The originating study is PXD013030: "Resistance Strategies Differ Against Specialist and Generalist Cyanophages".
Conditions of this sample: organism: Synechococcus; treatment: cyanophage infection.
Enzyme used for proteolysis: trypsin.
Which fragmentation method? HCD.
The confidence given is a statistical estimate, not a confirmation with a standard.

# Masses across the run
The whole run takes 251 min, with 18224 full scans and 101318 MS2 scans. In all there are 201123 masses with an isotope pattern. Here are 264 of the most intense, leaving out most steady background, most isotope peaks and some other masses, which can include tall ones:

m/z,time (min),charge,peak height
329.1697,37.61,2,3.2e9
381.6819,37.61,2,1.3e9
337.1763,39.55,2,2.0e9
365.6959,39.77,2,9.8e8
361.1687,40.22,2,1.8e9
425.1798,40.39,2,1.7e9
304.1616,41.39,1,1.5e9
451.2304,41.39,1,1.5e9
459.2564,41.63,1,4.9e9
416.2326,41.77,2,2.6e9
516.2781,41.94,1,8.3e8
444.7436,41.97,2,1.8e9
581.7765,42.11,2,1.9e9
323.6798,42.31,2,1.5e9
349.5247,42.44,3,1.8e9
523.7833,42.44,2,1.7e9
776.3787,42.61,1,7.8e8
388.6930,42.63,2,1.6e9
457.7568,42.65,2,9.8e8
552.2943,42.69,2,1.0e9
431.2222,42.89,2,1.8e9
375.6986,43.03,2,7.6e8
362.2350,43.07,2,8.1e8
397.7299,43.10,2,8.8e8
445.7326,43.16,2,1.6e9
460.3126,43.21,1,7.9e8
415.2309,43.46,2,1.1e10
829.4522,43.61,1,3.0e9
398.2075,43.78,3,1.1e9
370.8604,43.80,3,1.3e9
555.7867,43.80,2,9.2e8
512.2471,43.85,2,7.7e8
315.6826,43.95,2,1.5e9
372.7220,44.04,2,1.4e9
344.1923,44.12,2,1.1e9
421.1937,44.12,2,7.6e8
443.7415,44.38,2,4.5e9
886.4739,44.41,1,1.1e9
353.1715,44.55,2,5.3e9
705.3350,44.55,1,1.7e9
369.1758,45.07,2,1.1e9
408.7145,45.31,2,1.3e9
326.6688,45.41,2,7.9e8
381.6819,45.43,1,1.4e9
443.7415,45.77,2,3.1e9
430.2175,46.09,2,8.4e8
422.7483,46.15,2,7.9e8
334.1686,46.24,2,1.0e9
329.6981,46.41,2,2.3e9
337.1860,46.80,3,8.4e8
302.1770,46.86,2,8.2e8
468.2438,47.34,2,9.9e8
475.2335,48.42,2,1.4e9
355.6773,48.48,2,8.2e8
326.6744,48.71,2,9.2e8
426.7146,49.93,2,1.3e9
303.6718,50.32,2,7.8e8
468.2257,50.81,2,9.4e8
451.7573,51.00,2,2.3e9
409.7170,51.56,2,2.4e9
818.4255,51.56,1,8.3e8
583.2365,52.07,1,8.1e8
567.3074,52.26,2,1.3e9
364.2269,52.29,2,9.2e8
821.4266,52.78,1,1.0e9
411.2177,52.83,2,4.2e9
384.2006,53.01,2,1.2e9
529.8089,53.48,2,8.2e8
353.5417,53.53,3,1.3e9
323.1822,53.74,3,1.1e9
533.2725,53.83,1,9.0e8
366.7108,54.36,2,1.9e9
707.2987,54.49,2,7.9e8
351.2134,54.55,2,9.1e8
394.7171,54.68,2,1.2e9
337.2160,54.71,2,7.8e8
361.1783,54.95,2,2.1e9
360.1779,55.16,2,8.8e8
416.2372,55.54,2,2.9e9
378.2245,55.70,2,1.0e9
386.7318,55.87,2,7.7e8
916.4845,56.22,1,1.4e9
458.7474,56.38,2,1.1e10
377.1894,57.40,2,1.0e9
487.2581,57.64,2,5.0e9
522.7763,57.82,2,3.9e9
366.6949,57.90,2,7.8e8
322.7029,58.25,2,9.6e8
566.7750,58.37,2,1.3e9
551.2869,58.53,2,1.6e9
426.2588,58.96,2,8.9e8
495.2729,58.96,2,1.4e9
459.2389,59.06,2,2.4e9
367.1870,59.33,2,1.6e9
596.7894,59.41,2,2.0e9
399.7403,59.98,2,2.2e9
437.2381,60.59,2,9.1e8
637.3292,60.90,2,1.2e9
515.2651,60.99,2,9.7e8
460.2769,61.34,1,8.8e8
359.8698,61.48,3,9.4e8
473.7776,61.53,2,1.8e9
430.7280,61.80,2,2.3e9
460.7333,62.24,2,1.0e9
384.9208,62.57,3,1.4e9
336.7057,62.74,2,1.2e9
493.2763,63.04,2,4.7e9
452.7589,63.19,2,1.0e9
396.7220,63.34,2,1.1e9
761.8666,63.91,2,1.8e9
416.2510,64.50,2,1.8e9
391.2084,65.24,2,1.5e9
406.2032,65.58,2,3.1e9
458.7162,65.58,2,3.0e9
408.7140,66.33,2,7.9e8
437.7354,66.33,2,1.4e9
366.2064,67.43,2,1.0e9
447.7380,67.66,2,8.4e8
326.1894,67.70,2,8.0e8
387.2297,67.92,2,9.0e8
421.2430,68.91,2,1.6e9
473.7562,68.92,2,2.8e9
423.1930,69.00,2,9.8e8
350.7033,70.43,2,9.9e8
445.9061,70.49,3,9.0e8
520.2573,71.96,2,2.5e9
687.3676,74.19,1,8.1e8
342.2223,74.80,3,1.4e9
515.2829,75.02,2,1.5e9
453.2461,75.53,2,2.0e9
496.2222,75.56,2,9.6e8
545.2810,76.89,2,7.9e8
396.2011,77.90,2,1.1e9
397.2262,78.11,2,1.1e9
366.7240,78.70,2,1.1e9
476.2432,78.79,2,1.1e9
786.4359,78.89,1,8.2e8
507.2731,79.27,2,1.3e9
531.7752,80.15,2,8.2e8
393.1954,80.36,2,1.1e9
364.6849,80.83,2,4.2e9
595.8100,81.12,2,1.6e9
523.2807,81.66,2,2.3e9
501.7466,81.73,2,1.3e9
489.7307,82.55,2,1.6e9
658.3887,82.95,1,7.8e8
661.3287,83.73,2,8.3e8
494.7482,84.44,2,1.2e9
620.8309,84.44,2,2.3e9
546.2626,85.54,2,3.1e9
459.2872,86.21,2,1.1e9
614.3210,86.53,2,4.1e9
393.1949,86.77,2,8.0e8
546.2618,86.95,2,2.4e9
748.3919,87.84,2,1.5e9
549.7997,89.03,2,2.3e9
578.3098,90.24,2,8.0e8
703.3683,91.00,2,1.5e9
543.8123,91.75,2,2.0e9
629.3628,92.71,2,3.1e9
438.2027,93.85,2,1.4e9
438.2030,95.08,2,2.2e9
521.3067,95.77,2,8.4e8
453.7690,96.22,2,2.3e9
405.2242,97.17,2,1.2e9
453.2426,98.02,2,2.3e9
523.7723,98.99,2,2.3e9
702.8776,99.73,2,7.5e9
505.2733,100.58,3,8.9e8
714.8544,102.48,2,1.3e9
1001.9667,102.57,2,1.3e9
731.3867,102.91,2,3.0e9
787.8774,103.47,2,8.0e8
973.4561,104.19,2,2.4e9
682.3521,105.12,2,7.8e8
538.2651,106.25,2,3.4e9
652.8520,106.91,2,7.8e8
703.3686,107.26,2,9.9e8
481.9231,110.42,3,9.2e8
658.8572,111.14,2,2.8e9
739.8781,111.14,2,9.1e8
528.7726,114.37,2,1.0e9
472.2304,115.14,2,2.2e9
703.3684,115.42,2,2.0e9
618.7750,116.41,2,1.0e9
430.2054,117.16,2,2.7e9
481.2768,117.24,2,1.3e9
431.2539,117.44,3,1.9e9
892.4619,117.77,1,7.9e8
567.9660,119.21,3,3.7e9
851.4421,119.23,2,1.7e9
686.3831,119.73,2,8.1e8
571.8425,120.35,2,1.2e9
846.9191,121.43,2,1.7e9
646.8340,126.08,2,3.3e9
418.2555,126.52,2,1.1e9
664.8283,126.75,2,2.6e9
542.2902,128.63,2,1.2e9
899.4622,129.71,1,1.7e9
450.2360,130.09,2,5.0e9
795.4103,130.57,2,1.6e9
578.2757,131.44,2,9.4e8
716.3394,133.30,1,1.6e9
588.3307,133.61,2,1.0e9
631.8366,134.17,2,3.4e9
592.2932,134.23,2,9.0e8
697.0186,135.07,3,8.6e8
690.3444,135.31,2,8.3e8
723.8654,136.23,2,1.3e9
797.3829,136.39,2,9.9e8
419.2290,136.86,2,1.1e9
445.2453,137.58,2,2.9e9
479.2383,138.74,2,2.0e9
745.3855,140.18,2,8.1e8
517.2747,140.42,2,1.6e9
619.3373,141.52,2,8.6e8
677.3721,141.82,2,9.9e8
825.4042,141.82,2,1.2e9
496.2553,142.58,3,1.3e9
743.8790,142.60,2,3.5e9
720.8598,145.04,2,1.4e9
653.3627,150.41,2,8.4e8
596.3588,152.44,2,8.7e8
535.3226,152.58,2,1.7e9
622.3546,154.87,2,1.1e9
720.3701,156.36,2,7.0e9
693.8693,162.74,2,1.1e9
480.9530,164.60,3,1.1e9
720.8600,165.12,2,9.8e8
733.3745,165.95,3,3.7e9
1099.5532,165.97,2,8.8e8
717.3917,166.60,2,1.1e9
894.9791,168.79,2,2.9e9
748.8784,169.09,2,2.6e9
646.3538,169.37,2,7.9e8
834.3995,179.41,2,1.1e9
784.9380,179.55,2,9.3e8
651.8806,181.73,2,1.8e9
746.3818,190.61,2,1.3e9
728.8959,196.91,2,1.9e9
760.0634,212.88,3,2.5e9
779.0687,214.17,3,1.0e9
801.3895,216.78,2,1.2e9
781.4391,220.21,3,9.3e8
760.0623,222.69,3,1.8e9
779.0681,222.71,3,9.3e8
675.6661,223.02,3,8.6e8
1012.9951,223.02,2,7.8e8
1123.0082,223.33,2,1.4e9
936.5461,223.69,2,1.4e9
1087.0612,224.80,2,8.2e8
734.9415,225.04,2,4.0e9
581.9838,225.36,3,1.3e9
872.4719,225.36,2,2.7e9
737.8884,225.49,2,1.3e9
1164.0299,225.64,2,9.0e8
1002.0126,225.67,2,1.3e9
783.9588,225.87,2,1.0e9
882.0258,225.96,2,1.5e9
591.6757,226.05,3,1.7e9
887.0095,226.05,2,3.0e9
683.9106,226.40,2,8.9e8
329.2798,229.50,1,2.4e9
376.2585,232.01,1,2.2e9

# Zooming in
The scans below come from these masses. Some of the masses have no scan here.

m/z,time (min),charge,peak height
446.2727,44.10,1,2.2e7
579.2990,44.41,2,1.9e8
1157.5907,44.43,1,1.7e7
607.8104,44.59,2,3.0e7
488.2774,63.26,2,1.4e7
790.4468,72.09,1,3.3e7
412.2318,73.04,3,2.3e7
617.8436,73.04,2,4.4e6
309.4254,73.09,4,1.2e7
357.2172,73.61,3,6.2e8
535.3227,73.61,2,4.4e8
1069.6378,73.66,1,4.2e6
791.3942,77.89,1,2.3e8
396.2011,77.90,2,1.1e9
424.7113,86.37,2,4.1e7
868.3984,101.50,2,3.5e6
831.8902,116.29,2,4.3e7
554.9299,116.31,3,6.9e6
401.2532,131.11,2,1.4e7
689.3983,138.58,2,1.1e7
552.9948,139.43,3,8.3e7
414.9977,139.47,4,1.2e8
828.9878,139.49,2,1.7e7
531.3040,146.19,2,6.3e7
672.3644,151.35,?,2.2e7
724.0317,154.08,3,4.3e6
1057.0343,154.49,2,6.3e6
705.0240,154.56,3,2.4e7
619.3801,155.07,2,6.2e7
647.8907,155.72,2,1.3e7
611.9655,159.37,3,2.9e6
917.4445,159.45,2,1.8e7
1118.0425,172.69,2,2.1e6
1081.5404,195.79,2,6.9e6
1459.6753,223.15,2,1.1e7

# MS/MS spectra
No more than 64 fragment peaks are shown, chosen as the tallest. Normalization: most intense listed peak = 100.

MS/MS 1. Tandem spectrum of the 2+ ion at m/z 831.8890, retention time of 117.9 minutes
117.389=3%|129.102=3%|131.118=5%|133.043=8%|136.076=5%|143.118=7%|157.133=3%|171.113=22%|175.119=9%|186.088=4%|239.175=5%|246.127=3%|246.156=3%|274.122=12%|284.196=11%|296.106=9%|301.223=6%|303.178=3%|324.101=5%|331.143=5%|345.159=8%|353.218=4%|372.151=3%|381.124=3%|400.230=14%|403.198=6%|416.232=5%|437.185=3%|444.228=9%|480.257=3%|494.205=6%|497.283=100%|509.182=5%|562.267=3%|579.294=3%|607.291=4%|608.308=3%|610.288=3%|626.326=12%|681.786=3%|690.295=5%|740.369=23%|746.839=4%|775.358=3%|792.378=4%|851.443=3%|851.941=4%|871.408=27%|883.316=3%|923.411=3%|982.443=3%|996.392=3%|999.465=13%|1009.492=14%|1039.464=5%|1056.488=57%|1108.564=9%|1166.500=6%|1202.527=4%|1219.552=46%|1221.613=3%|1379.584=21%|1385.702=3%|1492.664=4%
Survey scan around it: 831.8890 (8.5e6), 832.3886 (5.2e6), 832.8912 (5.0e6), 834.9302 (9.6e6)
Top candidate: VALC[Carbamidomethyl]YGQMNEPPGAR
How sure: near certain
Ion assignments:
- 133.043: Imm-C(cam)
- 136.076: Imm-Y
- 143.118: a2
- 171.113: b2
- 175.119: y1
- 186.088: int. GQ
- 246.127: int. LC[Carbamidomethyl]-28
- 246.156: y2
- 274.122: int. LC[Carbamidomethyl]
- 284.196: b3
- 296.106: int. C[Carbamidomethyl]Y-28
- 303.178: y3
- 324.101: int. C[Carbamidomethyl]Y
- 345.159: int. ALC[Carbamidomethyl]
- 381.124: int. C[Carbamidomethyl]YG
- 400.230: y4
- 416.232: a4
- 437.185: int. LC[Carbamidomethyl]Y
- 444.228: b4
- 480.257: y5-17
- 494.205: int. LC[Carbamidomethyl]YG
- 497.283: y5
- 509.182: int. C[Carbamidomethyl]YGQ
- 579.294: a5
- 607.291: b5
- 626.326: y6
- 681.786: y12-17(2+)
- 690.295: y12(2+)
- 740.369: y7
- 746.839: y13(2+)
- 792.378: b7
- 871.408: y8
- 923.411: b8
- 982.443: y9-17
- 999.465: y9
- 1039.464: y10-17
- 1056.488: y10
- 1166.500: b10
- 1202.527: y11-17
- 1219.552: y11
- 1379.584: y12
- 1492.664: y13

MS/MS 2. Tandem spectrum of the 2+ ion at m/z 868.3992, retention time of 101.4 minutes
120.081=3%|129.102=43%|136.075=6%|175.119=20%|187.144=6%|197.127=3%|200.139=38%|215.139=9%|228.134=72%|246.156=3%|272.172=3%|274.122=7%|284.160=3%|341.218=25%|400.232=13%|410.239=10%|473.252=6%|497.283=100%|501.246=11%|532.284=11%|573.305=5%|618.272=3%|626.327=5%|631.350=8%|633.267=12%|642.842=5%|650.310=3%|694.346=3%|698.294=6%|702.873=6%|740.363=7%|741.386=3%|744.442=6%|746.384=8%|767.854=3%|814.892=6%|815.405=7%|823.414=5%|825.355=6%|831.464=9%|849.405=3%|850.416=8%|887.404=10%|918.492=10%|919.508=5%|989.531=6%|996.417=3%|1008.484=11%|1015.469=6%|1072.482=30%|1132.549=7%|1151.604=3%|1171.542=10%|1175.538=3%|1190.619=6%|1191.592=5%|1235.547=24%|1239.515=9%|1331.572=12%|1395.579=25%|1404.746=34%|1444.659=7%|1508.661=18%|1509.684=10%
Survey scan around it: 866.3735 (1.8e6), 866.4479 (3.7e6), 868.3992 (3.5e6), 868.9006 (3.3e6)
Compared with scan 1, this peptide measures about 73.02 Da heavier. Shared peaks include scan 1's y1, y2, y4, y5, y6 and y7. Shifted by that mass: scan 1's b8 to 996.417, b10 to 1239.515, y9 to 1072.482 (y10 here).
Top candidate: [Carbamidomethyl]-VALC[Carbamidomethyl]YGQM[Oxidation]NEPPGAR
How sure: likely
Ion assignments:
- 129.102: a1
- 136.075: Imm-Y
- 175.119: y1
- 200.139: a2
- 228.134: b2
- 246.156: y2
- 274.122: int. LC[Carbamidomethyl]
- 341.218: b3
- 400.232: y4
- 473.252: a4
- 497.283: y5
- 501.246: b4
- 618.272: y11(2+)
- 626.327: y6
- 698.294: y12(2+)
- 740.363: y7
- 887.404: y8
- 996.417: b8
- 1008.484: y10-64
- 1015.469: y9
- 1072.482: y10
- 1171.542: y11-64
- 1235.547: y11
- 1239.515: b10
- 1331.572: y12-64
- 1395.579: y12
- 1444.659: y13-64
- 1508.661: y13

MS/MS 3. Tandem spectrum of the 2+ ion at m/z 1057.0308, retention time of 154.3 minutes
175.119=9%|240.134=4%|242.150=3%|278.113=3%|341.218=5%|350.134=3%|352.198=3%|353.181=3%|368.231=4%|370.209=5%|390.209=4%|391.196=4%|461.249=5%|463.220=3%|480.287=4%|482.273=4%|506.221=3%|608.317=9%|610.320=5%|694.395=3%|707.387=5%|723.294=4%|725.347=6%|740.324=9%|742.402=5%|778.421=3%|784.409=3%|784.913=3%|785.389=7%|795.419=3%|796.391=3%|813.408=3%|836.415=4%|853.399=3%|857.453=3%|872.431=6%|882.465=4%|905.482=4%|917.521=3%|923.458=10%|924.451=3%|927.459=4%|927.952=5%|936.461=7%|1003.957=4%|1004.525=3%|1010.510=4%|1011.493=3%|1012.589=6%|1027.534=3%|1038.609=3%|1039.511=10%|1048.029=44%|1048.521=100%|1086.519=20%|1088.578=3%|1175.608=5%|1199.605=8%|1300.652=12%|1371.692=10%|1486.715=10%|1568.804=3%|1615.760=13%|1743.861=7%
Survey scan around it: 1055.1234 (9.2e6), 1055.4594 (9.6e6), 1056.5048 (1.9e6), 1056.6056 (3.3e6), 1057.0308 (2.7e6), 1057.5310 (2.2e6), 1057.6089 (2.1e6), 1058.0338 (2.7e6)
Top candidate: QLQKEDATIYSEVFATNR
How sure: near certain
Ion assignments:
- 175.119: y1
- 242.150: b2
- 352.198: b3-18
- 353.181: b3-17
- 370.209: b3
- 390.209: y3
- 461.249: y4
- 463.220: int. SEVF
- 608.317: y5
- 610.320: b5-17
- 707.387: y6
- 725.347: b6-17
- 796.391: b7-17
- 813.408: b7
- 872.431: y15(2+)
- 923.458: y8
- 927.459: y16-18(2+)
- 927.952: y16-17(2+)
- 936.461: y16(2+)
- 1010.510: b9-17
- 1027.534: b9
- 1048.029: precursor-18(2+)
- 1048.521: precursor-17(2+)
- 1086.519: y9
- 1199.605: y10
- 1300.652: y11
- 1371.692: y12
- 1486.715: y13
- 1615.760: y14
- 1743.861: y15

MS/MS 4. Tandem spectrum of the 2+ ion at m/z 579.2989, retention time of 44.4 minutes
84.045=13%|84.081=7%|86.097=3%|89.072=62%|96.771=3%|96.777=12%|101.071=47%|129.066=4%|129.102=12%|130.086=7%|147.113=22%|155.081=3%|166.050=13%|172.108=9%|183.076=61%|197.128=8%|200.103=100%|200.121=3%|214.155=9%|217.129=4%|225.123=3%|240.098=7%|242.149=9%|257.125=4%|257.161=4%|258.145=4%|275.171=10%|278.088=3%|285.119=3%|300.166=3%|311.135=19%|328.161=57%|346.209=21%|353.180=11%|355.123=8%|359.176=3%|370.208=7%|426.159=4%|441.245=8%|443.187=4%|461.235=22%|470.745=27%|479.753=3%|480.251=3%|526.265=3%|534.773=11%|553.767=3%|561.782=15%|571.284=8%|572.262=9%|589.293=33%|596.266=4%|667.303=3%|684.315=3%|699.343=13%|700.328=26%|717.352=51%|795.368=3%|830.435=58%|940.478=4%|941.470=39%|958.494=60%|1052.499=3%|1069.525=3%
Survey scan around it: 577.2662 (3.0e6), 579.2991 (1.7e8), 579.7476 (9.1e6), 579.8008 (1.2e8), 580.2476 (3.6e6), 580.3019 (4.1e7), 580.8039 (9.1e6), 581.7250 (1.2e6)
Top candidate: AQQIQQDAQK
How sure: near certain
Ion assignments:
- 84.045: Imm-Q-17
- 84.081: Imm-K-17
- 86.097: Imm-L/I
- 101.071: Imm-Q
- 129.102: y1-18
- 130.086: y1-17
- 147.113: y1
- 172.108: a2
- 183.076: b2-17
- 200.103: b2
- 214.155: int. QI-28
- 242.149: int. QI
- 257.125: int. QQ
- 257.161: y2-18
- 258.145: y2-17
- 275.171: y2
- 300.166: a3
- 311.135: b3-17
- 328.161: b3
- 346.209: y3
- 359.176: y6(2+)
- 370.208: int. QQI
- 441.245: b4
- 443.187: int. QQDA
- 461.235: y4
- 470.745: y8-18(2+)
- 479.753: y8(2+)
- 480.251: y8(2+) M+1
- 534.773: y9-18(2+)
- 571.284: y5-18
- 572.262: y5-17
- 589.293: y5
- 699.343: y6-18
- 700.328: y6-17
- 717.352: y6
- 795.368: b7-17
- 830.435: y7
- 940.478: y8-18
- 941.470: y8-17
- 958.494: y8
- 1069.525: y9-17

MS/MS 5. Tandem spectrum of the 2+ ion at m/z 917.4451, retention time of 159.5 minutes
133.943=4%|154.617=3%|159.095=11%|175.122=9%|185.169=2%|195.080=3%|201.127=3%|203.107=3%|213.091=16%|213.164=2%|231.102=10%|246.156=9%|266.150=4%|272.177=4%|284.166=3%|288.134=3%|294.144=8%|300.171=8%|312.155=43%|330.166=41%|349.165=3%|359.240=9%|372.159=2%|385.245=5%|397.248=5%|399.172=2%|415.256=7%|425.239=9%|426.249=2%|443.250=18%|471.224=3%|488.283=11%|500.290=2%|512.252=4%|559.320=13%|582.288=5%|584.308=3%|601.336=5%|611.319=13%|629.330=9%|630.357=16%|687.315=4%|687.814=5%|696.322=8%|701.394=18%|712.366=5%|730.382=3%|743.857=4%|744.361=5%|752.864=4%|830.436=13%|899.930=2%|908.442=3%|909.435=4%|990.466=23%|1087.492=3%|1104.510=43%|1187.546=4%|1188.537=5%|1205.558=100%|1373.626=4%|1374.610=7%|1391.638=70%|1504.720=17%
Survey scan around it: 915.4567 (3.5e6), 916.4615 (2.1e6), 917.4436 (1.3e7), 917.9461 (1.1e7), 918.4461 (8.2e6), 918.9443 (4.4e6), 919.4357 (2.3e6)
Top candidate: ETVLWTNC[Carbamidomethyl]EAAAEIAR
How sure: near certain
Ion assignments:
- 246.156: y2
- 272.177: int. LW-28
- 288.134: int. WT
- 300.171: int. LW
- 312.155: b3-18
- 330.166: b3
- 359.240: y3
- 415.256: a4
- 425.239: b4-18
- 443.250: b4
- 488.283: y4
- 500.290: int. TVLW
- 559.320: y5
- 601.336: a5
- 611.319: b5-18
- 629.330: b5
- 630.357: y6
- 687.315: y12-18(2+)
- 687.814: y12-17(2+)
- 696.322: y12(2+)
- 701.394: y7
- 712.366: b6-18
- 730.382: b6
- 743.857: y13-18(2+)
- 744.361: y13-18(2+) M+1
- 752.864: y13(2+)
- 830.436: y8
- 908.442: precursor-18(2+)
- 990.466: y9
- 1087.492: y10-17
- 1104.510: y10
- 1187.546: y11-18
- 1188.537: y11-17
- 1205.558: y11
- 1373.626: y12-18
- 1374.610: y12-17
- 1391.638: y12
- 1504.720: y13

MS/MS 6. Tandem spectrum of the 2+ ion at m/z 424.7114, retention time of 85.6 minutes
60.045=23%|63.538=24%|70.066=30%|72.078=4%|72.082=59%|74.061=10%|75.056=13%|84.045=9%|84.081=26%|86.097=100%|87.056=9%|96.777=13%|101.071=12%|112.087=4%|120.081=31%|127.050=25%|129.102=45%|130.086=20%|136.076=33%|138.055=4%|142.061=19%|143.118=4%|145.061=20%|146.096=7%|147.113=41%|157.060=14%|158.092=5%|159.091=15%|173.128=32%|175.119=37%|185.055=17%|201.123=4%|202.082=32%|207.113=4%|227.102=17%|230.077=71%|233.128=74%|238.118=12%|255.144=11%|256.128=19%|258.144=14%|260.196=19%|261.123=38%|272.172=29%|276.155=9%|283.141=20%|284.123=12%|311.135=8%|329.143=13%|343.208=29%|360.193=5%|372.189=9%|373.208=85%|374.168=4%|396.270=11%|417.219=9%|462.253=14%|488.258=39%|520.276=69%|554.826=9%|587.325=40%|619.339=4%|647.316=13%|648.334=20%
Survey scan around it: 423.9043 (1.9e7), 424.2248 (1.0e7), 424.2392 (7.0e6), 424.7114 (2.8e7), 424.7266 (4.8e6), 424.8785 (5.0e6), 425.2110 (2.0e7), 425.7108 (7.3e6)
Top candidate: [Carbamidomethyl]-DGVFPEK
How sure: toss-up
Not ruled out: D[Carbamidomethyl]GVFPEK, long shot
The doubt is over which residue is modified.
Ion assignments for the leading candidate:
- 70.066: Imm-P
- 72.082: Imm-V
- 84.045: Imm-E-18
- 84.081: Imm-K-17
- 120.081: Imm-F
- 129.102: y1-18
- 130.086: y1-17
- 145.061: a1
- 147.113: y1
- 202.082: a2
- 230.077: b2
- 258.144: y2-18
- 276.155: y2
- 311.135: b3-18
- 329.143: b3
- 373.208: y3
- 374.168: int. FPE
- 520.276: y4
- 619.339: y5

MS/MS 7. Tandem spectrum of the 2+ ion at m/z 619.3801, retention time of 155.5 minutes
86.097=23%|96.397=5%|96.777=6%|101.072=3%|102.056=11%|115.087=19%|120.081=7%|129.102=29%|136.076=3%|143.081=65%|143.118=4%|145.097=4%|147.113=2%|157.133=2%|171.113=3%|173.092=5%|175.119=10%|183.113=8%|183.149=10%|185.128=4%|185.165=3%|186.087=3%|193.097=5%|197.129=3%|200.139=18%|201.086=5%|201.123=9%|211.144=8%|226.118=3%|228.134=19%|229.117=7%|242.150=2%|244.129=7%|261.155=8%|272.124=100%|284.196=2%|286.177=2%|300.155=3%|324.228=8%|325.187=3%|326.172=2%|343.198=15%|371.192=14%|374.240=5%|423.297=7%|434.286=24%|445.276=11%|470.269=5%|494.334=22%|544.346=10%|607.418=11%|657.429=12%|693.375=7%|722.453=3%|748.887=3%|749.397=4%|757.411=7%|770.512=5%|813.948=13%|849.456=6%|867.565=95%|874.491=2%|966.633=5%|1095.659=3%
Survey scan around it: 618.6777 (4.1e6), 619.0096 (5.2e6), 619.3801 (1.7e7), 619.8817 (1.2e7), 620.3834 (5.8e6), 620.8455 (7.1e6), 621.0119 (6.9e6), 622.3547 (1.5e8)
Top candidate: AAEVPIIVAINK
How sure: toss-up
Not ruled out: AAEVPLIVAINK, toss-up
I/L variants: identical fragment masses.
Ion assignments for the leading candidate:
- 86.097: Imm-L/I
- 102.056: Imm-E
- 115.087: a2
- 129.102: y1-18
- 143.081: b2
- 143.118: int. VA-28
- 147.113: y1
- 157.133: int. AI-28
- 171.113: int. VA
- 173.092: int. AE-28
- 183.149: int. PI-28
- 185.128: int. AI
- 197.129: int. VP
- 200.139: int. IN-28
- 201.086: int. AE
- 201.123: int. EV-28
- 211.144: int. PI
- 228.134: int. IN
- 229.117: int. EV
- 244.129: a3
- 261.155: y2
- 272.124: b3
- 284.196: int. IVA
- 300.155: int. AEV
- 324.228: int. PII
- 326.172: int. EVP
- 343.198: a4
- 371.192: b4
- 374.240: y3
- 423.297: int. VPII
- 434.286: y8(2+)
- 445.276: y4
- 494.334: int. PIIVA
- 544.346: y5
- 607.418: int. PIIVAI
- 657.429: y6
- 770.512: y7
- 867.565: y8
- 966.633: y9

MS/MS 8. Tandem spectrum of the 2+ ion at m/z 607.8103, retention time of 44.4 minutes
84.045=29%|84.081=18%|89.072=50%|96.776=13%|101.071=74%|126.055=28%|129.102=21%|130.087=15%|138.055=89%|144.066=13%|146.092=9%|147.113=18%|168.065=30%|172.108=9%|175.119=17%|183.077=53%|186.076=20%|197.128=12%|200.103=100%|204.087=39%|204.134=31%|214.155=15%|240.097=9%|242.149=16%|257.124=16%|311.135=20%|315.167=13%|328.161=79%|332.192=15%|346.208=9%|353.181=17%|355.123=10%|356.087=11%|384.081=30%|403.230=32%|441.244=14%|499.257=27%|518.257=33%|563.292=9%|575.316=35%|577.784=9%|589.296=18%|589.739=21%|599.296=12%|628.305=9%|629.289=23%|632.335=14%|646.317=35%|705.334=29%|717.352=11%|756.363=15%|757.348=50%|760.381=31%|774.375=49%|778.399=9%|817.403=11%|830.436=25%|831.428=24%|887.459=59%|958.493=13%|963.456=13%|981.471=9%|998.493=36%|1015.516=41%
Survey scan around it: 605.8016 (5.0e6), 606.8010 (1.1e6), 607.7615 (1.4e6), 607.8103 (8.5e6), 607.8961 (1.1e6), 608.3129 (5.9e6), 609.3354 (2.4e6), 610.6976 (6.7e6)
Top candidate: unidentified

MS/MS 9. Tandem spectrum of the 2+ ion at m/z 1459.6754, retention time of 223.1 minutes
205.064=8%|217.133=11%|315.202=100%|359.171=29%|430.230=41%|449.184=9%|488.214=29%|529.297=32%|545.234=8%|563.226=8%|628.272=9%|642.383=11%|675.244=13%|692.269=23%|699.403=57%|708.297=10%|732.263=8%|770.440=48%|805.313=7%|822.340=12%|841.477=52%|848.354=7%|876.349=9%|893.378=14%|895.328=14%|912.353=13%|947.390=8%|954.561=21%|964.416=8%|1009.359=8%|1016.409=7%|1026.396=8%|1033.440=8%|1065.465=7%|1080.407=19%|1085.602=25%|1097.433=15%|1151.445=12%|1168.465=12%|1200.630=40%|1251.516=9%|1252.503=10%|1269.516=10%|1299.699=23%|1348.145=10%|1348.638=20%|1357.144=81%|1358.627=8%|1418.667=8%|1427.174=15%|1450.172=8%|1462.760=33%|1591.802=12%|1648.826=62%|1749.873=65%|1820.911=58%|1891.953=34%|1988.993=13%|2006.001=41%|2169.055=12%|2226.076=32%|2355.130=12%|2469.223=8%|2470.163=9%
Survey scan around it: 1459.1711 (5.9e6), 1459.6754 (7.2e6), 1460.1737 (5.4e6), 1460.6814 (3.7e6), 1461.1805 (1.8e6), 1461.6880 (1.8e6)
Top candidate: AKSFNEGYNAAN[Deamidated]GDYVDM[Oxidation]LAAGIVDPAK
How sure: toss-up
Not ruled out: AKSFNEGYN[Deamidated]AANGDYVDM[Oxidation]LAAGIVDPAK, long shot; AKSFN[Deamidated]EGYNAANGDYVDM[Oxidation]LAAGIVDPAK, long shot
The doubt is over which residue is modified.
Ion assignments for the leading candidate:
- 315.202: y3
- 430.230: y4
- 529.297: y5
- 642.383: y6
- 699.403: y7
- 770.440: y8
- 841.477: y9
- 954.561: y10
- 1065.465: b10-17
- 1251.516: b12-17

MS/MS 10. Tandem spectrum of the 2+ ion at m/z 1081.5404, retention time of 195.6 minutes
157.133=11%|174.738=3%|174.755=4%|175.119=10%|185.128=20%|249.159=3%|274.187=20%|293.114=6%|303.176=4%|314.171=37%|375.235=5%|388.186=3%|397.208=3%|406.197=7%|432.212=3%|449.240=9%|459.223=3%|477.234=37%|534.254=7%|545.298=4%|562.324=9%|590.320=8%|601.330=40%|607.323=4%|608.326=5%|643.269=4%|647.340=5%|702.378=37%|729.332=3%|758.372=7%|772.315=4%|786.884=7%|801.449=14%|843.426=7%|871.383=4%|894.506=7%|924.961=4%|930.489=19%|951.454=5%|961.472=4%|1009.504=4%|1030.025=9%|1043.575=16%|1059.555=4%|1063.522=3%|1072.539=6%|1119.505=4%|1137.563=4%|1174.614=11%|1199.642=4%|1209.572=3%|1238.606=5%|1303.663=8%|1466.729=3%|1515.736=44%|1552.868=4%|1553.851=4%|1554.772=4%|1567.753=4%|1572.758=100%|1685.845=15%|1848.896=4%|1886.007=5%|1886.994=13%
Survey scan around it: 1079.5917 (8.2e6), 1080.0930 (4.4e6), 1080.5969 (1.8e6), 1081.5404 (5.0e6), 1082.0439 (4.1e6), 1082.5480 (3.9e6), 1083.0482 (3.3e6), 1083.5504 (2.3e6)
Top candidate: ALEYIGPDEMLEVTPESIR
How sure: near certain
Ion assignments:
- 157.133: a2
- 175.119: y1
- 185.128: b2
- 293.114: int. EY
- 314.171: b3
- 375.235: y3
- 388.186: int. LEY-18
- 406.197: int. LEY
- 449.240: a4
- 459.223: b4-18
- 477.234: b4
- 562.324: a5
- 590.320: b5
- 601.330: y5
- 647.340: b6
- 702.378: y6
- 758.372: y13(2+)
- 786.884: y14(2+)
- 801.449: y7
- 843.426: y15(2+)
- 924.961: y16(2+)
- 930.489: y8
- 1043.575: y9
- 1072.539: precursor-18(2+)
- 1119.505: b10
- 1174.614: y10
- 1303.663: y11
- 1515.736: y13
- 1572.758: y14
- 1685.845: y15
- 1848.896: y16

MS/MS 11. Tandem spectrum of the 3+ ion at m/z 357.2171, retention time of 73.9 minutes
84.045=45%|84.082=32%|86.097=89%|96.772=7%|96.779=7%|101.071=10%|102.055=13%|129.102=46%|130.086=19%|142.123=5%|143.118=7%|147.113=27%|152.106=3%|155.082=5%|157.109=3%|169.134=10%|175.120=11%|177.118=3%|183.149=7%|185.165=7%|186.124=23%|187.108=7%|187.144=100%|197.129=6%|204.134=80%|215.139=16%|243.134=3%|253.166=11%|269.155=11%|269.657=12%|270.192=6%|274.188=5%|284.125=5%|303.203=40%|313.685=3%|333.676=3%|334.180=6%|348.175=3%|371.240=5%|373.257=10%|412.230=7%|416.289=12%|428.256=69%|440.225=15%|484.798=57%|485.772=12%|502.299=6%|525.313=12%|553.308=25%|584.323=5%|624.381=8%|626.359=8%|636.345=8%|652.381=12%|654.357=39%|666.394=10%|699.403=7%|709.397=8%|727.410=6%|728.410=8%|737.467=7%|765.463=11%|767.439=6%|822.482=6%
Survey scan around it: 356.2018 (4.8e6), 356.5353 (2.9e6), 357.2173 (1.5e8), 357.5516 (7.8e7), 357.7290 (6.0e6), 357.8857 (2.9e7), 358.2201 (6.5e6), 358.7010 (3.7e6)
Top candidate: TVRPAEIVGK
How sure: near certain
Ion assignments:
- 84.045: Imm-E-18
- 84.082: Imm-K-17
- 86.097: Imm-L/I
- 102.055: Imm-E
- 129.102: y1-18
- 130.086: y1-17
- 147.113: y1
- 152.106: y3(2+)
- 186.124: y2-18
- 187.108: y2-17
- 204.134: y2
- 303.203: y3
- 416.289: y4
- 484.798: y9(2+)
- 525.313: b5
- 626.359: a6
- 636.345: b6-18
- 654.357: b6
- 767.439: b7

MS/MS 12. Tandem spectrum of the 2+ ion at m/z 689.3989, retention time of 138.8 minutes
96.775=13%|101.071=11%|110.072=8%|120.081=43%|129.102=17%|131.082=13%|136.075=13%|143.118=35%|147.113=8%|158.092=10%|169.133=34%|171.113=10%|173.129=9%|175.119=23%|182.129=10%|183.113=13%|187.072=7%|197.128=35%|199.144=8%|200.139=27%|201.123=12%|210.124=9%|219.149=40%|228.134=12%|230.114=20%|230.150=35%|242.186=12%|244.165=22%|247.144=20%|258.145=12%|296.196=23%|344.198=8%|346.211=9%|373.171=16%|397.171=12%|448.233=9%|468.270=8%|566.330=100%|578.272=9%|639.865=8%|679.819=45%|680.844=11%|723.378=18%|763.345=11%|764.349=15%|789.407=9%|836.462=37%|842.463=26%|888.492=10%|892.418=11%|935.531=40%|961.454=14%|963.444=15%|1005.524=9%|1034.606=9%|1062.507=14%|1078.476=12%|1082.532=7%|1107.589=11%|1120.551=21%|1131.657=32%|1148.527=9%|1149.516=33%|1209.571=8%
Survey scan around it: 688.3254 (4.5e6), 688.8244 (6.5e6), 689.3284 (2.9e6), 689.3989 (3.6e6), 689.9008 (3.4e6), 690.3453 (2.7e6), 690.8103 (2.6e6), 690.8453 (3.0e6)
Top candidate: no reliable match

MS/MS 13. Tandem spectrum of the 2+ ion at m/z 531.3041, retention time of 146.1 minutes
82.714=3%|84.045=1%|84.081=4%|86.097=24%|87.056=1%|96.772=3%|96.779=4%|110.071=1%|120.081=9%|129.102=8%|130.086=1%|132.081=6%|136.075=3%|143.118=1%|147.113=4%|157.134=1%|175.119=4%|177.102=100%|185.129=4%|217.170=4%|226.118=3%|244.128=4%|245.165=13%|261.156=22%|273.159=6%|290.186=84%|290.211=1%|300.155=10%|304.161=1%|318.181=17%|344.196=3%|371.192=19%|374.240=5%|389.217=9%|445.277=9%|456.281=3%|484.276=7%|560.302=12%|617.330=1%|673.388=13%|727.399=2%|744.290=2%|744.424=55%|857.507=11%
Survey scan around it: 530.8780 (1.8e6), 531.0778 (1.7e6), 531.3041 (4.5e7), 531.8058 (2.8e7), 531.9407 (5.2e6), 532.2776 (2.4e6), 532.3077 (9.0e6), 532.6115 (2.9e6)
Top candidate: [Carbamidomethyl]-FLAIDAVQK
How sure: likely
Ion assignments:
- 84.045: Imm-Q-17
- 84.081: Imm-K-17
- 86.097: Imm-L/I
- 120.081: Imm-F
- 129.102: y1-18
- 130.086: y1-17
- 147.113: y1
- 157.134: int. LA-28
- 177.102: a1
- 185.129: int. LA
- 290.186: a2
- 300.155: int. AID
- 318.181: b2
- 371.192: int. AIDA
- 374.240: y3
- 389.217: b3
- 445.277: y4
- 560.302: y5
- 617.330: b5
- 673.388: y6
- 727.399: y7-17
- 744.424: y7
- 857.507: y8

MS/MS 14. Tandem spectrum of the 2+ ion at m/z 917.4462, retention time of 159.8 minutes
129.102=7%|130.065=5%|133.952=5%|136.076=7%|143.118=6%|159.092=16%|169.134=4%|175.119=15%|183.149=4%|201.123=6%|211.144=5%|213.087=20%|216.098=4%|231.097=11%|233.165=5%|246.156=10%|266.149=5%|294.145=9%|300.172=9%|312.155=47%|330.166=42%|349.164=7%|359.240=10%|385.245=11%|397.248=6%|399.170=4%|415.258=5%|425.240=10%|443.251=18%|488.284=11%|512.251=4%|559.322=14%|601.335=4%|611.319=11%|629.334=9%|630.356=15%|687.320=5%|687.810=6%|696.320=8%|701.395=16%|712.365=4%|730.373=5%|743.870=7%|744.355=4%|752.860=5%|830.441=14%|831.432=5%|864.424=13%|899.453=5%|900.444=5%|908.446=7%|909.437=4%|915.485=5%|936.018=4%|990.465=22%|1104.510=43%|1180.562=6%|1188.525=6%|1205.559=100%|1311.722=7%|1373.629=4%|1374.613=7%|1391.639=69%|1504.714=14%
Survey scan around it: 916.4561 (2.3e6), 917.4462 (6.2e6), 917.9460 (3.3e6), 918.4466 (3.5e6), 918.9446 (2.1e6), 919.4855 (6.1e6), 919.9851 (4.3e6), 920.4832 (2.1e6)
Same precursor as scan 5 and at about the same time. The peaks in common include scan 5's y8, y9, y10, y11, y12, y12(2+), y13 and y13(2+).
Top candidate: ETVLWTNC[Carbamidomethyl]EAAAEIAR
How sure: near certain
Ion assignments:
- 159.092: Imm-W
- 175.119: y1
- 201.123: int. TV
- 213.087: b2-18
- 216.098: int. TN
- 231.097: b2
- 246.156: y2
- 300.172: int. LW
- 312.155: b3-18
- 330.166: b3
- 359.240: y3
- 415.258: a4
- 425.240: b4-18
- 443.251: b4
- 488.284: y4
- 559.322: y5
- 601.335: a5
- 611.319: b5-18
- 629.334: b5
- 630.356: y6
- 687.320: y12-18(2+)
- 687.810: y12-17(2+)
- 696.320: y12(2+)
- 701.395: y7
- 712.365: b6-18
- 730.373: b6
- 744.355: y13-17(2+)
- 752.860: y13(2+)
- 830.441: y8
- 908.446: precursor-18(2+)
- 990.465: y9
- 1104.510: y10
- 1188.525: y11-17
- 1205.559: y11
- 1373.629: y12-18
- 1374.613: y12-17
- 1391.639: y12
- 1504.714: y13

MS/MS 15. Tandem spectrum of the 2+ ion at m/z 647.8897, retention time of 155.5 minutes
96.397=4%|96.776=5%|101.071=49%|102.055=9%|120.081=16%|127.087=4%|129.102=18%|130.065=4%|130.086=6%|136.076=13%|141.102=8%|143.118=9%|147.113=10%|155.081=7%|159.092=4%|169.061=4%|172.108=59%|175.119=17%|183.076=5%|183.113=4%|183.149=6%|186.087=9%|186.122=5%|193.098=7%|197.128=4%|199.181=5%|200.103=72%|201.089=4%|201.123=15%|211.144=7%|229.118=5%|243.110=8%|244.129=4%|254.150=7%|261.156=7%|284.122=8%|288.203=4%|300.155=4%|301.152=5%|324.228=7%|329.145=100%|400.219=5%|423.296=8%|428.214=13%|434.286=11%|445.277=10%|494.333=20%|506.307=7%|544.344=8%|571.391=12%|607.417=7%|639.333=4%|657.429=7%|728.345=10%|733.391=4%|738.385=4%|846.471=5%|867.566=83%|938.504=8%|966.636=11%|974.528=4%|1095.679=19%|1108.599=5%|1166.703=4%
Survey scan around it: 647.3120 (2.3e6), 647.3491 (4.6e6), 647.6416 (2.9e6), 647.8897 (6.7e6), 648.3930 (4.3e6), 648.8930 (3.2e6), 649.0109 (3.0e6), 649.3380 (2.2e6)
Top candidate: [Carbamidomethyl]-AAEVPIIVAINK
How sure: toss-up
Not ruled out: [Carbamidomethyl]-AAEVPLIVAINK, toss-up
I/L variants: identical fragment masses.
Ion assignments for the leading candidate:
- 101.071: a1
- 102.055: Imm-E
- 129.102: y1-18
- 130.086: y1-17
- 147.113: y1
- 172.108: a2
- 183.076: int. AE-18
- 183.149: int. PI-28
- 197.128: int. VP
- 200.103: b2
- 201.089: int. AE
- 201.123: int. EV-28
- 211.144: int. PI
- 229.118: int. EV
- 244.129: y2-17
- 261.156: y2
- 300.155: int. AEV
- 301.152: a3
- 324.228: int. PII
- 329.145: b3
- 400.219: a4
- 423.296: int. VPII
- 428.214: b4
- 434.286: y8(2+)
- 445.277: y4
- 494.333: int. PIIVA
- 544.344: y5
- 607.417: int. PIIVAI
- 657.429: y6
- 867.566: y8
- 966.636: y9
- 1095.679: y10
- 1166.703: y11

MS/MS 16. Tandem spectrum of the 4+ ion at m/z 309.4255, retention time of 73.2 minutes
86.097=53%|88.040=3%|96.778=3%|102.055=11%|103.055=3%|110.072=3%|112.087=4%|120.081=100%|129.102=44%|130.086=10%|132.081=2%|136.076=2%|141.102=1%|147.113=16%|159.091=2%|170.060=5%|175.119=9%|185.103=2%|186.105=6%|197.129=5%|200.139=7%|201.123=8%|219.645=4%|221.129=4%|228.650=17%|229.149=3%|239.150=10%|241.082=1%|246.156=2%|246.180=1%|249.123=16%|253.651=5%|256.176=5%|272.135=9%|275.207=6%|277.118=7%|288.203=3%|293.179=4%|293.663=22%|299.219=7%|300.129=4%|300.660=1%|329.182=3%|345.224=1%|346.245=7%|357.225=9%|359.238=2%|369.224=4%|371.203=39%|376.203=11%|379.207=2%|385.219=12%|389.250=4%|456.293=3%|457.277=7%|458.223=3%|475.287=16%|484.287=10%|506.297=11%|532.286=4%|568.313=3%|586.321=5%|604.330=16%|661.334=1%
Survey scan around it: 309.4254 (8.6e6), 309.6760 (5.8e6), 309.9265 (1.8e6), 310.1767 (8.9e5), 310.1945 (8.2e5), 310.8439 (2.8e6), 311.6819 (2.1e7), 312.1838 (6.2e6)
Top candidate: VRDLFEEAKK
How sure: near certain
Ion assignments:
- 86.097: Imm-L/I
- 88.040: Imm-D
- 102.055: Imm-E
- 112.087: Imm-R-17
- 120.081: b2-17(2+)
- 129.102: y1-18
- 130.086: y1-17
- 147.113: y1
- 186.105: b3(2+)
- 200.139: int. AK
- 239.150: b2-17
- 249.123: int. FE-28
- 256.176: b2
- 272.135: int. RD
- 275.207: y2
- 277.118: int. FE
- 293.663: y5-18(2+)
- 329.182: int. EAK
- 346.245: y3
- 371.203: b3
- 376.203: y6(2+)
- 379.207: y9(3+)
- 385.219: int. RDL
- 456.293: a4
- 457.277: y4-18
- 458.223: int. EEAK
- 475.287: y4
- 484.287: b4
- 532.286: int. RDLF
- 568.313: y9(2+)
- 586.321: y5-18
- 604.330: y5

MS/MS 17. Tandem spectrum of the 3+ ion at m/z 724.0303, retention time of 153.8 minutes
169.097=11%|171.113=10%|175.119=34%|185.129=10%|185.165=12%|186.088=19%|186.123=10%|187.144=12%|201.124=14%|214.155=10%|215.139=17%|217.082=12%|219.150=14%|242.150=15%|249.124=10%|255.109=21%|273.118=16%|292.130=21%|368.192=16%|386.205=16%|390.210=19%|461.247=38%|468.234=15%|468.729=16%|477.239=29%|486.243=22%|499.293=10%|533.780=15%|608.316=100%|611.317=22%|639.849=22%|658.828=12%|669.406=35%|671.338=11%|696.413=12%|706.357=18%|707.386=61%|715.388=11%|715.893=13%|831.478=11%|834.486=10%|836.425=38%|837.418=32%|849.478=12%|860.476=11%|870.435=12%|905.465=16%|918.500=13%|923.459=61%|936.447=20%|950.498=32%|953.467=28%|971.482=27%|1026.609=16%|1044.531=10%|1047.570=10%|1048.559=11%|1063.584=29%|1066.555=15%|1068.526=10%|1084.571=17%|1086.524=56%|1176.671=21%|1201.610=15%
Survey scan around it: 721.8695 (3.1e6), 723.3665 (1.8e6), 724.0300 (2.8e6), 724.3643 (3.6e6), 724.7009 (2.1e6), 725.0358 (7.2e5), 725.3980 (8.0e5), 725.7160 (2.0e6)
Against scan 3, the neutral mass is about 57.02 Da heavier. Recurring here: that scan's y1, y3, y4, y5, y6, y8 and y9. Moved by the same mass: scan 3's b7 to 870.435, b9 to 1084.571.
Top candidate: [Carbamidomethyl]-QLQKEDATIYSEVFATNR
How sure: toss-up
Ion assignments:
- 175.119: y1
- 186.088: b1
- 187.144: int. TI-28
- 214.155: int. LQ-28
- 215.139: int. TI
- 217.082: int. SE
- 242.150: int. LQ
- 368.192: int. QKE-18
- 386.205: int. QKE
- 390.210: y3
- 461.247: y4
- 477.239: b8-18(2+)
- 486.243: b8(2+)
- 533.780: b9-18(2+)
- 608.316: y5
- 658.828: b11-18(2+)
- 707.386: y6
- 836.425: y7
- 870.435: b7
- 923.459: y8
- 953.467: b8-18
- 971.482: b8
- 1066.555: b9-18
- 1084.571: b9
- 1086.524: y9

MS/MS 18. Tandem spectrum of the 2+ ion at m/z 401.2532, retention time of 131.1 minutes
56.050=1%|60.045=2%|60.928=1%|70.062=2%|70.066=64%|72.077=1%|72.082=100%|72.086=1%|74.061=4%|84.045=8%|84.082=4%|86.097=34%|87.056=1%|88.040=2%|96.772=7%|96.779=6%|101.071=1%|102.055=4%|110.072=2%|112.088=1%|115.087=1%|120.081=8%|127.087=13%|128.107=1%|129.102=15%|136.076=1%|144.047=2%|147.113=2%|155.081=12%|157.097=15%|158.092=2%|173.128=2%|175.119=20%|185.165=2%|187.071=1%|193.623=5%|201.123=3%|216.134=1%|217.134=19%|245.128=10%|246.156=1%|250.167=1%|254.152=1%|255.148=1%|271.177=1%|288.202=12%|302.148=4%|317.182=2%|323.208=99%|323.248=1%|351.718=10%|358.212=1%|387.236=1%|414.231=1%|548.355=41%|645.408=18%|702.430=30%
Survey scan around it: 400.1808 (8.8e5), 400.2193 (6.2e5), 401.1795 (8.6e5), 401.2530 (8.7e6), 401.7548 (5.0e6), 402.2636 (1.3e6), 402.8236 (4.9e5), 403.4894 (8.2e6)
Top candidate: VGPFILR
How sure: toss-up
Ion assignments:
- 70.066: Imm-P
- 72.082: Imm-V
- 86.097: Imm-L/I
- 112.088: Imm-R-17
- 120.081: Imm-F
- 127.087: int. GP-28
- 129.102: a2
- 155.081: int. GP
- 157.097: b2
- 158.092: y1-17
- 175.119: y1
- 217.134: int. PF-28
- 245.128: int. PF
- 254.152: b3
- 271.177: y2-17
- 288.202: y2
- 302.148: int. GPF
- 323.208: y5(2+)
- 351.718: y6(2+)
- 358.212: int. PFI
- 548.355: y4
- 645.408: y5
- 702.430: y6

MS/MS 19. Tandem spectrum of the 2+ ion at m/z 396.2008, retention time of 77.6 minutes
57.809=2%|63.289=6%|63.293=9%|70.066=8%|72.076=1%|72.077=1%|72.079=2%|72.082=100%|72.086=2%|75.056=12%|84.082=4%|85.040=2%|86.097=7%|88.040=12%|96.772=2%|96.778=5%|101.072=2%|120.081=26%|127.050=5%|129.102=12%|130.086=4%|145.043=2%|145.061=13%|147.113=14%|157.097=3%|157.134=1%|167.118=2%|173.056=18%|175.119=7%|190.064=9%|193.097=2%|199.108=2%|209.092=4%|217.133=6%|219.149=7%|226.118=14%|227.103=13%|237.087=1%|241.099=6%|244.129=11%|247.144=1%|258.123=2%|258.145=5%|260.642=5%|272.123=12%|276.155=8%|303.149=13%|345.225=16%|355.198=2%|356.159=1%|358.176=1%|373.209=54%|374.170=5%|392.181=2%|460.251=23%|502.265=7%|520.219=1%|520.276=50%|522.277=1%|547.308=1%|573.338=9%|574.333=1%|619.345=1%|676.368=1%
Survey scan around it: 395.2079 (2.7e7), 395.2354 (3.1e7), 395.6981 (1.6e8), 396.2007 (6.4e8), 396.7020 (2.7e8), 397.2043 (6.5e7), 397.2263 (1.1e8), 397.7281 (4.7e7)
Top candidate: DGVFPEK
How sure: near certain
Ion assignments:
- 70.066: Imm-P
- 72.082: Imm-V
- 84.082: Imm-K-17
- 88.040: a1
- 120.081: Imm-F
- 129.102: y1-18
- 130.086: y1-17
- 145.061: a2
- 147.113: y1
- 157.097: int. GV
- 173.056: b2
- 199.108: int. PE-28
- 209.092: int. PE-18
- 219.149: int. VF-28
- 227.103: int. PE
- 244.129: a3
- 247.144: int. VF
- 258.145: y2-18
- 260.642: y4(2+)
- 272.123: b3
- 276.155: y2
- 355.198: y3-18
- 356.159: int. FPE-18
- 373.209: y3
- 374.170: int. FPE
- 502.265: y4-18
- 520.276: y4
- 619.345: y5
- 676.368: y6

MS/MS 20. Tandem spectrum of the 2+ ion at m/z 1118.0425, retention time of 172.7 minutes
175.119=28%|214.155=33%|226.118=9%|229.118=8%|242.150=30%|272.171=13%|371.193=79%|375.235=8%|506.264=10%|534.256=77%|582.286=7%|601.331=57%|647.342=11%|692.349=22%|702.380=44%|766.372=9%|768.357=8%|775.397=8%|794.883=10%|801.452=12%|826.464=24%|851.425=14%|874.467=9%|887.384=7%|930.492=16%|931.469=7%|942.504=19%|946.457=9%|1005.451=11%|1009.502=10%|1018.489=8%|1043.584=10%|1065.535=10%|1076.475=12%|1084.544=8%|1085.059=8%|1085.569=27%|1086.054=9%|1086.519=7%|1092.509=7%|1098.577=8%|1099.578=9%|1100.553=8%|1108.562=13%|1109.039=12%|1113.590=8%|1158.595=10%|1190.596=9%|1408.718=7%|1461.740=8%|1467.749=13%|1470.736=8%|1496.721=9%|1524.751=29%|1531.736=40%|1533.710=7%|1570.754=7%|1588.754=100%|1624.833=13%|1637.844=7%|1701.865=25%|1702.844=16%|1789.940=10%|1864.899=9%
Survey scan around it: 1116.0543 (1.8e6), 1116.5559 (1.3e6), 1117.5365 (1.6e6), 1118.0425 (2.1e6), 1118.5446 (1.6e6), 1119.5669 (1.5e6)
Compared with scan 10, the neutral mass is about 73.00 Da heavier. Recurring here: scan 10's y1, y3, y5, y6, y7, y8 and y9. Moved by the same mass, divided by the ion's charge: scan 10's y13 to 1588.754 (y14 here), y13(2+) to 794.883 (y14(2+) here).
Top candidate: [Carbamidomethyl]-ALEYIGPDEM[Oxidation]LEVTPESIR
How sure: likely
Ion assignments:
- 175.119: y1
- 214.155: a2
- 229.118: int. EV
- 242.150: b2
- 371.193: b3
- 375.235: y3
- 506.264: a4
- 534.256: b4
- 601.331: y5
- 647.342: b5
- 702.380: y6
- 766.372: y13(2+)
- 794.883: y14(2+)
- 801.452: y7
- 851.425: y15(2+)
- 930.492: y8
- 1043.584: y9
- 1086.054: precursor-64(2+)
- 1109.039: precursor-18(2+)
- 1190.596: y10
- 1524.751: y14-64
- 1531.736: y13
- 1533.710: b13
- 1570.754: y14-18
- 1588.754: y14
- 1637.844: y15-64
- 1864.899: y16

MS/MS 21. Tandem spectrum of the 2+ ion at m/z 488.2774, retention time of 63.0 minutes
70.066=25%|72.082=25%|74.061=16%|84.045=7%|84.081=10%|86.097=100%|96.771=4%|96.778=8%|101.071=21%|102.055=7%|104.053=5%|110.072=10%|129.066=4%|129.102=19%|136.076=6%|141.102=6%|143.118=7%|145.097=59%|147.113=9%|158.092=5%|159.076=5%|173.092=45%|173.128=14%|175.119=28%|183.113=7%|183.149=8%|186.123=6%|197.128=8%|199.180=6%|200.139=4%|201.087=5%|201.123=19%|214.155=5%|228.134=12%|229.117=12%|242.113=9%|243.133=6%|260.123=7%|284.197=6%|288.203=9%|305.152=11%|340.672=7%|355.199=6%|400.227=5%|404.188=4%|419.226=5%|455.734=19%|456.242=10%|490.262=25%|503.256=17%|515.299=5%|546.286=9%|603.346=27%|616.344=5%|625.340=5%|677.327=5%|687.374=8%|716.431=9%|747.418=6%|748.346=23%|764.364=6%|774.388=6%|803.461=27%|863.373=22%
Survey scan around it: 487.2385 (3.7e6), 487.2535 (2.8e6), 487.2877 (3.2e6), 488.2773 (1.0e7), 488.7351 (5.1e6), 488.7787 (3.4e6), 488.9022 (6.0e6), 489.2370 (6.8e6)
Top candidate: TASLIANSAK
How sure: near certain
Ion assignments:
- 74.061: a1
- 84.081: Imm-K-17
- 86.097: Imm-L/I
- 129.102: y1-18
- 145.097: a2
- 147.113: y1
- 159.076: int. AS
- 173.092: b2
- 200.139: y2-18
- 201.123: y2-17
- 242.113: b3-18
- 260.123: b3
- 355.199: b4-18
- 419.226: y4
- 490.262: y5
- 603.346: y6
- 716.431: y7
- 803.461: y8

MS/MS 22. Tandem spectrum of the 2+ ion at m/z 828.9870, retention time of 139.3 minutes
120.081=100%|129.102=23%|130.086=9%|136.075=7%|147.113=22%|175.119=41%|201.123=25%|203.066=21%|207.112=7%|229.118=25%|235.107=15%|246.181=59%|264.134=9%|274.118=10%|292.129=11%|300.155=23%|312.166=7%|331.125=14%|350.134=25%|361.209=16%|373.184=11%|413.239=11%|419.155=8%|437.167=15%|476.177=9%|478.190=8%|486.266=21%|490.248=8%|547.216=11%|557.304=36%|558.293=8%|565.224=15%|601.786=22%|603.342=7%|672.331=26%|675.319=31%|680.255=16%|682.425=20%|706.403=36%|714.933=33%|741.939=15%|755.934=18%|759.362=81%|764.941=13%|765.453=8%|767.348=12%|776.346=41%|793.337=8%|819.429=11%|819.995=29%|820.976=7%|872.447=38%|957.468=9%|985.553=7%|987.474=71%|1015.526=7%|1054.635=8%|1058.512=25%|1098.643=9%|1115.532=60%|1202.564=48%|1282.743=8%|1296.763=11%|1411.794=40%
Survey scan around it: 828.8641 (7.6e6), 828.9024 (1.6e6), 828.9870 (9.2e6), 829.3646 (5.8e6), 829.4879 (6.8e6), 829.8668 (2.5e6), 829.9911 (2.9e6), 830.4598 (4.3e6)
Top candidate: VEAIIRPFKLEDVK
How sure: near certain
Ion assignments:
- 120.081: Imm-F
- 129.102: y1-18
- 130.086: y1-17
- 147.113: y1
- 201.123: a2
- 229.118: b2
- 246.181: y2
- 300.155: b3
- 361.209: y3
- 413.239: b4
- 490.248: y4
- 682.425: b6
- 706.403: b12(2+)
- 714.933: y12(2+)
- 755.934: b13(2+)
- 1054.635: b9
- 1296.763: b11
- 1411.794: b12

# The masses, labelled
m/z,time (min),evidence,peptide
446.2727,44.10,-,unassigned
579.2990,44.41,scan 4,AQQIQQDAQK
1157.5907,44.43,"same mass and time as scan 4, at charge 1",AQQIQQDAQK
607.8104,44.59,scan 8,unassigned
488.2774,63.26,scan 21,TASLIANSAK
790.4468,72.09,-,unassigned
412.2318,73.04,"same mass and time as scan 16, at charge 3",VRDLFEEAKK
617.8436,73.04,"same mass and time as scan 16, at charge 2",VRDLFEEAKK
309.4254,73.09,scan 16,VRDLFEEAKK
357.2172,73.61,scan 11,TVRPAEIVGK
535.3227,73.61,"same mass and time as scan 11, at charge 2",TVRPAEIVGK
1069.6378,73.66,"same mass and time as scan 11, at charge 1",TVRPAEIVGK
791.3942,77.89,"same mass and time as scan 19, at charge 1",DGVFPEK
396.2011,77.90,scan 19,DGVFPEK
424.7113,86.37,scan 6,[Carbamidomethyl]-DGVFPEK (uncertain)
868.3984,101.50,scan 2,[Carbamidomethyl]-VALC[Carbamidomethyl]YGQM[Oxidation]NEPPGAR (uncertain)
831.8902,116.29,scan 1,VALC[Carbamidomethyl]YGQMNEPPGAR
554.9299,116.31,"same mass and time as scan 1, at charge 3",VALC[Carbamidomethyl]YGQMNEPPGAR
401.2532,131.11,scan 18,VGPFILR (uncertain)
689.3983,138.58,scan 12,unassigned
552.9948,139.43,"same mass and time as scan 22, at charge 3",VEAIIRPFKLEDVK
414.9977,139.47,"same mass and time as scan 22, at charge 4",VEAIIRPFKLEDVK
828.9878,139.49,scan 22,VEAIIRPFKLEDVK
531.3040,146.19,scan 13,[Carbamidomethyl]-FLAIDAVQK (uncertain)
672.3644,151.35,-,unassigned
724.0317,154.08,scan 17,[Carbamidomethyl]-QLQKEDATIYSEVFATNR (uncertain)
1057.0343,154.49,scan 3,QLQKEDATIYSEVFATNR
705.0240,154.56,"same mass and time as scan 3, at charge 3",QLQKEDATIYSEVFATNR
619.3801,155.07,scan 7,AAEVPIIVAINK (I or L uncertain)
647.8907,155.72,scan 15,[Carbamidomethyl]-AAEVPIIVAINK (I or L uncertain)
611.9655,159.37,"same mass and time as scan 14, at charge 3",ETVLWTNC[Carbamidomethyl]EAAAEIAR
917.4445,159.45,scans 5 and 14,ETVLWTNC[Carbamidomethyl]EAAAEIAR
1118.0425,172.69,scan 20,[Carbamidomethyl]-ALEYIGPDEM[Oxidation]LEVTPESIR (uncertain)
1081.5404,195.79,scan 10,ALEYIGPDEMLEVTPESIR
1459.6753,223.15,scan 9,AKSFNEGYNAAN[Deamidated]GDYVDM[Oxidation]LAAGIVDPAK (only a guess)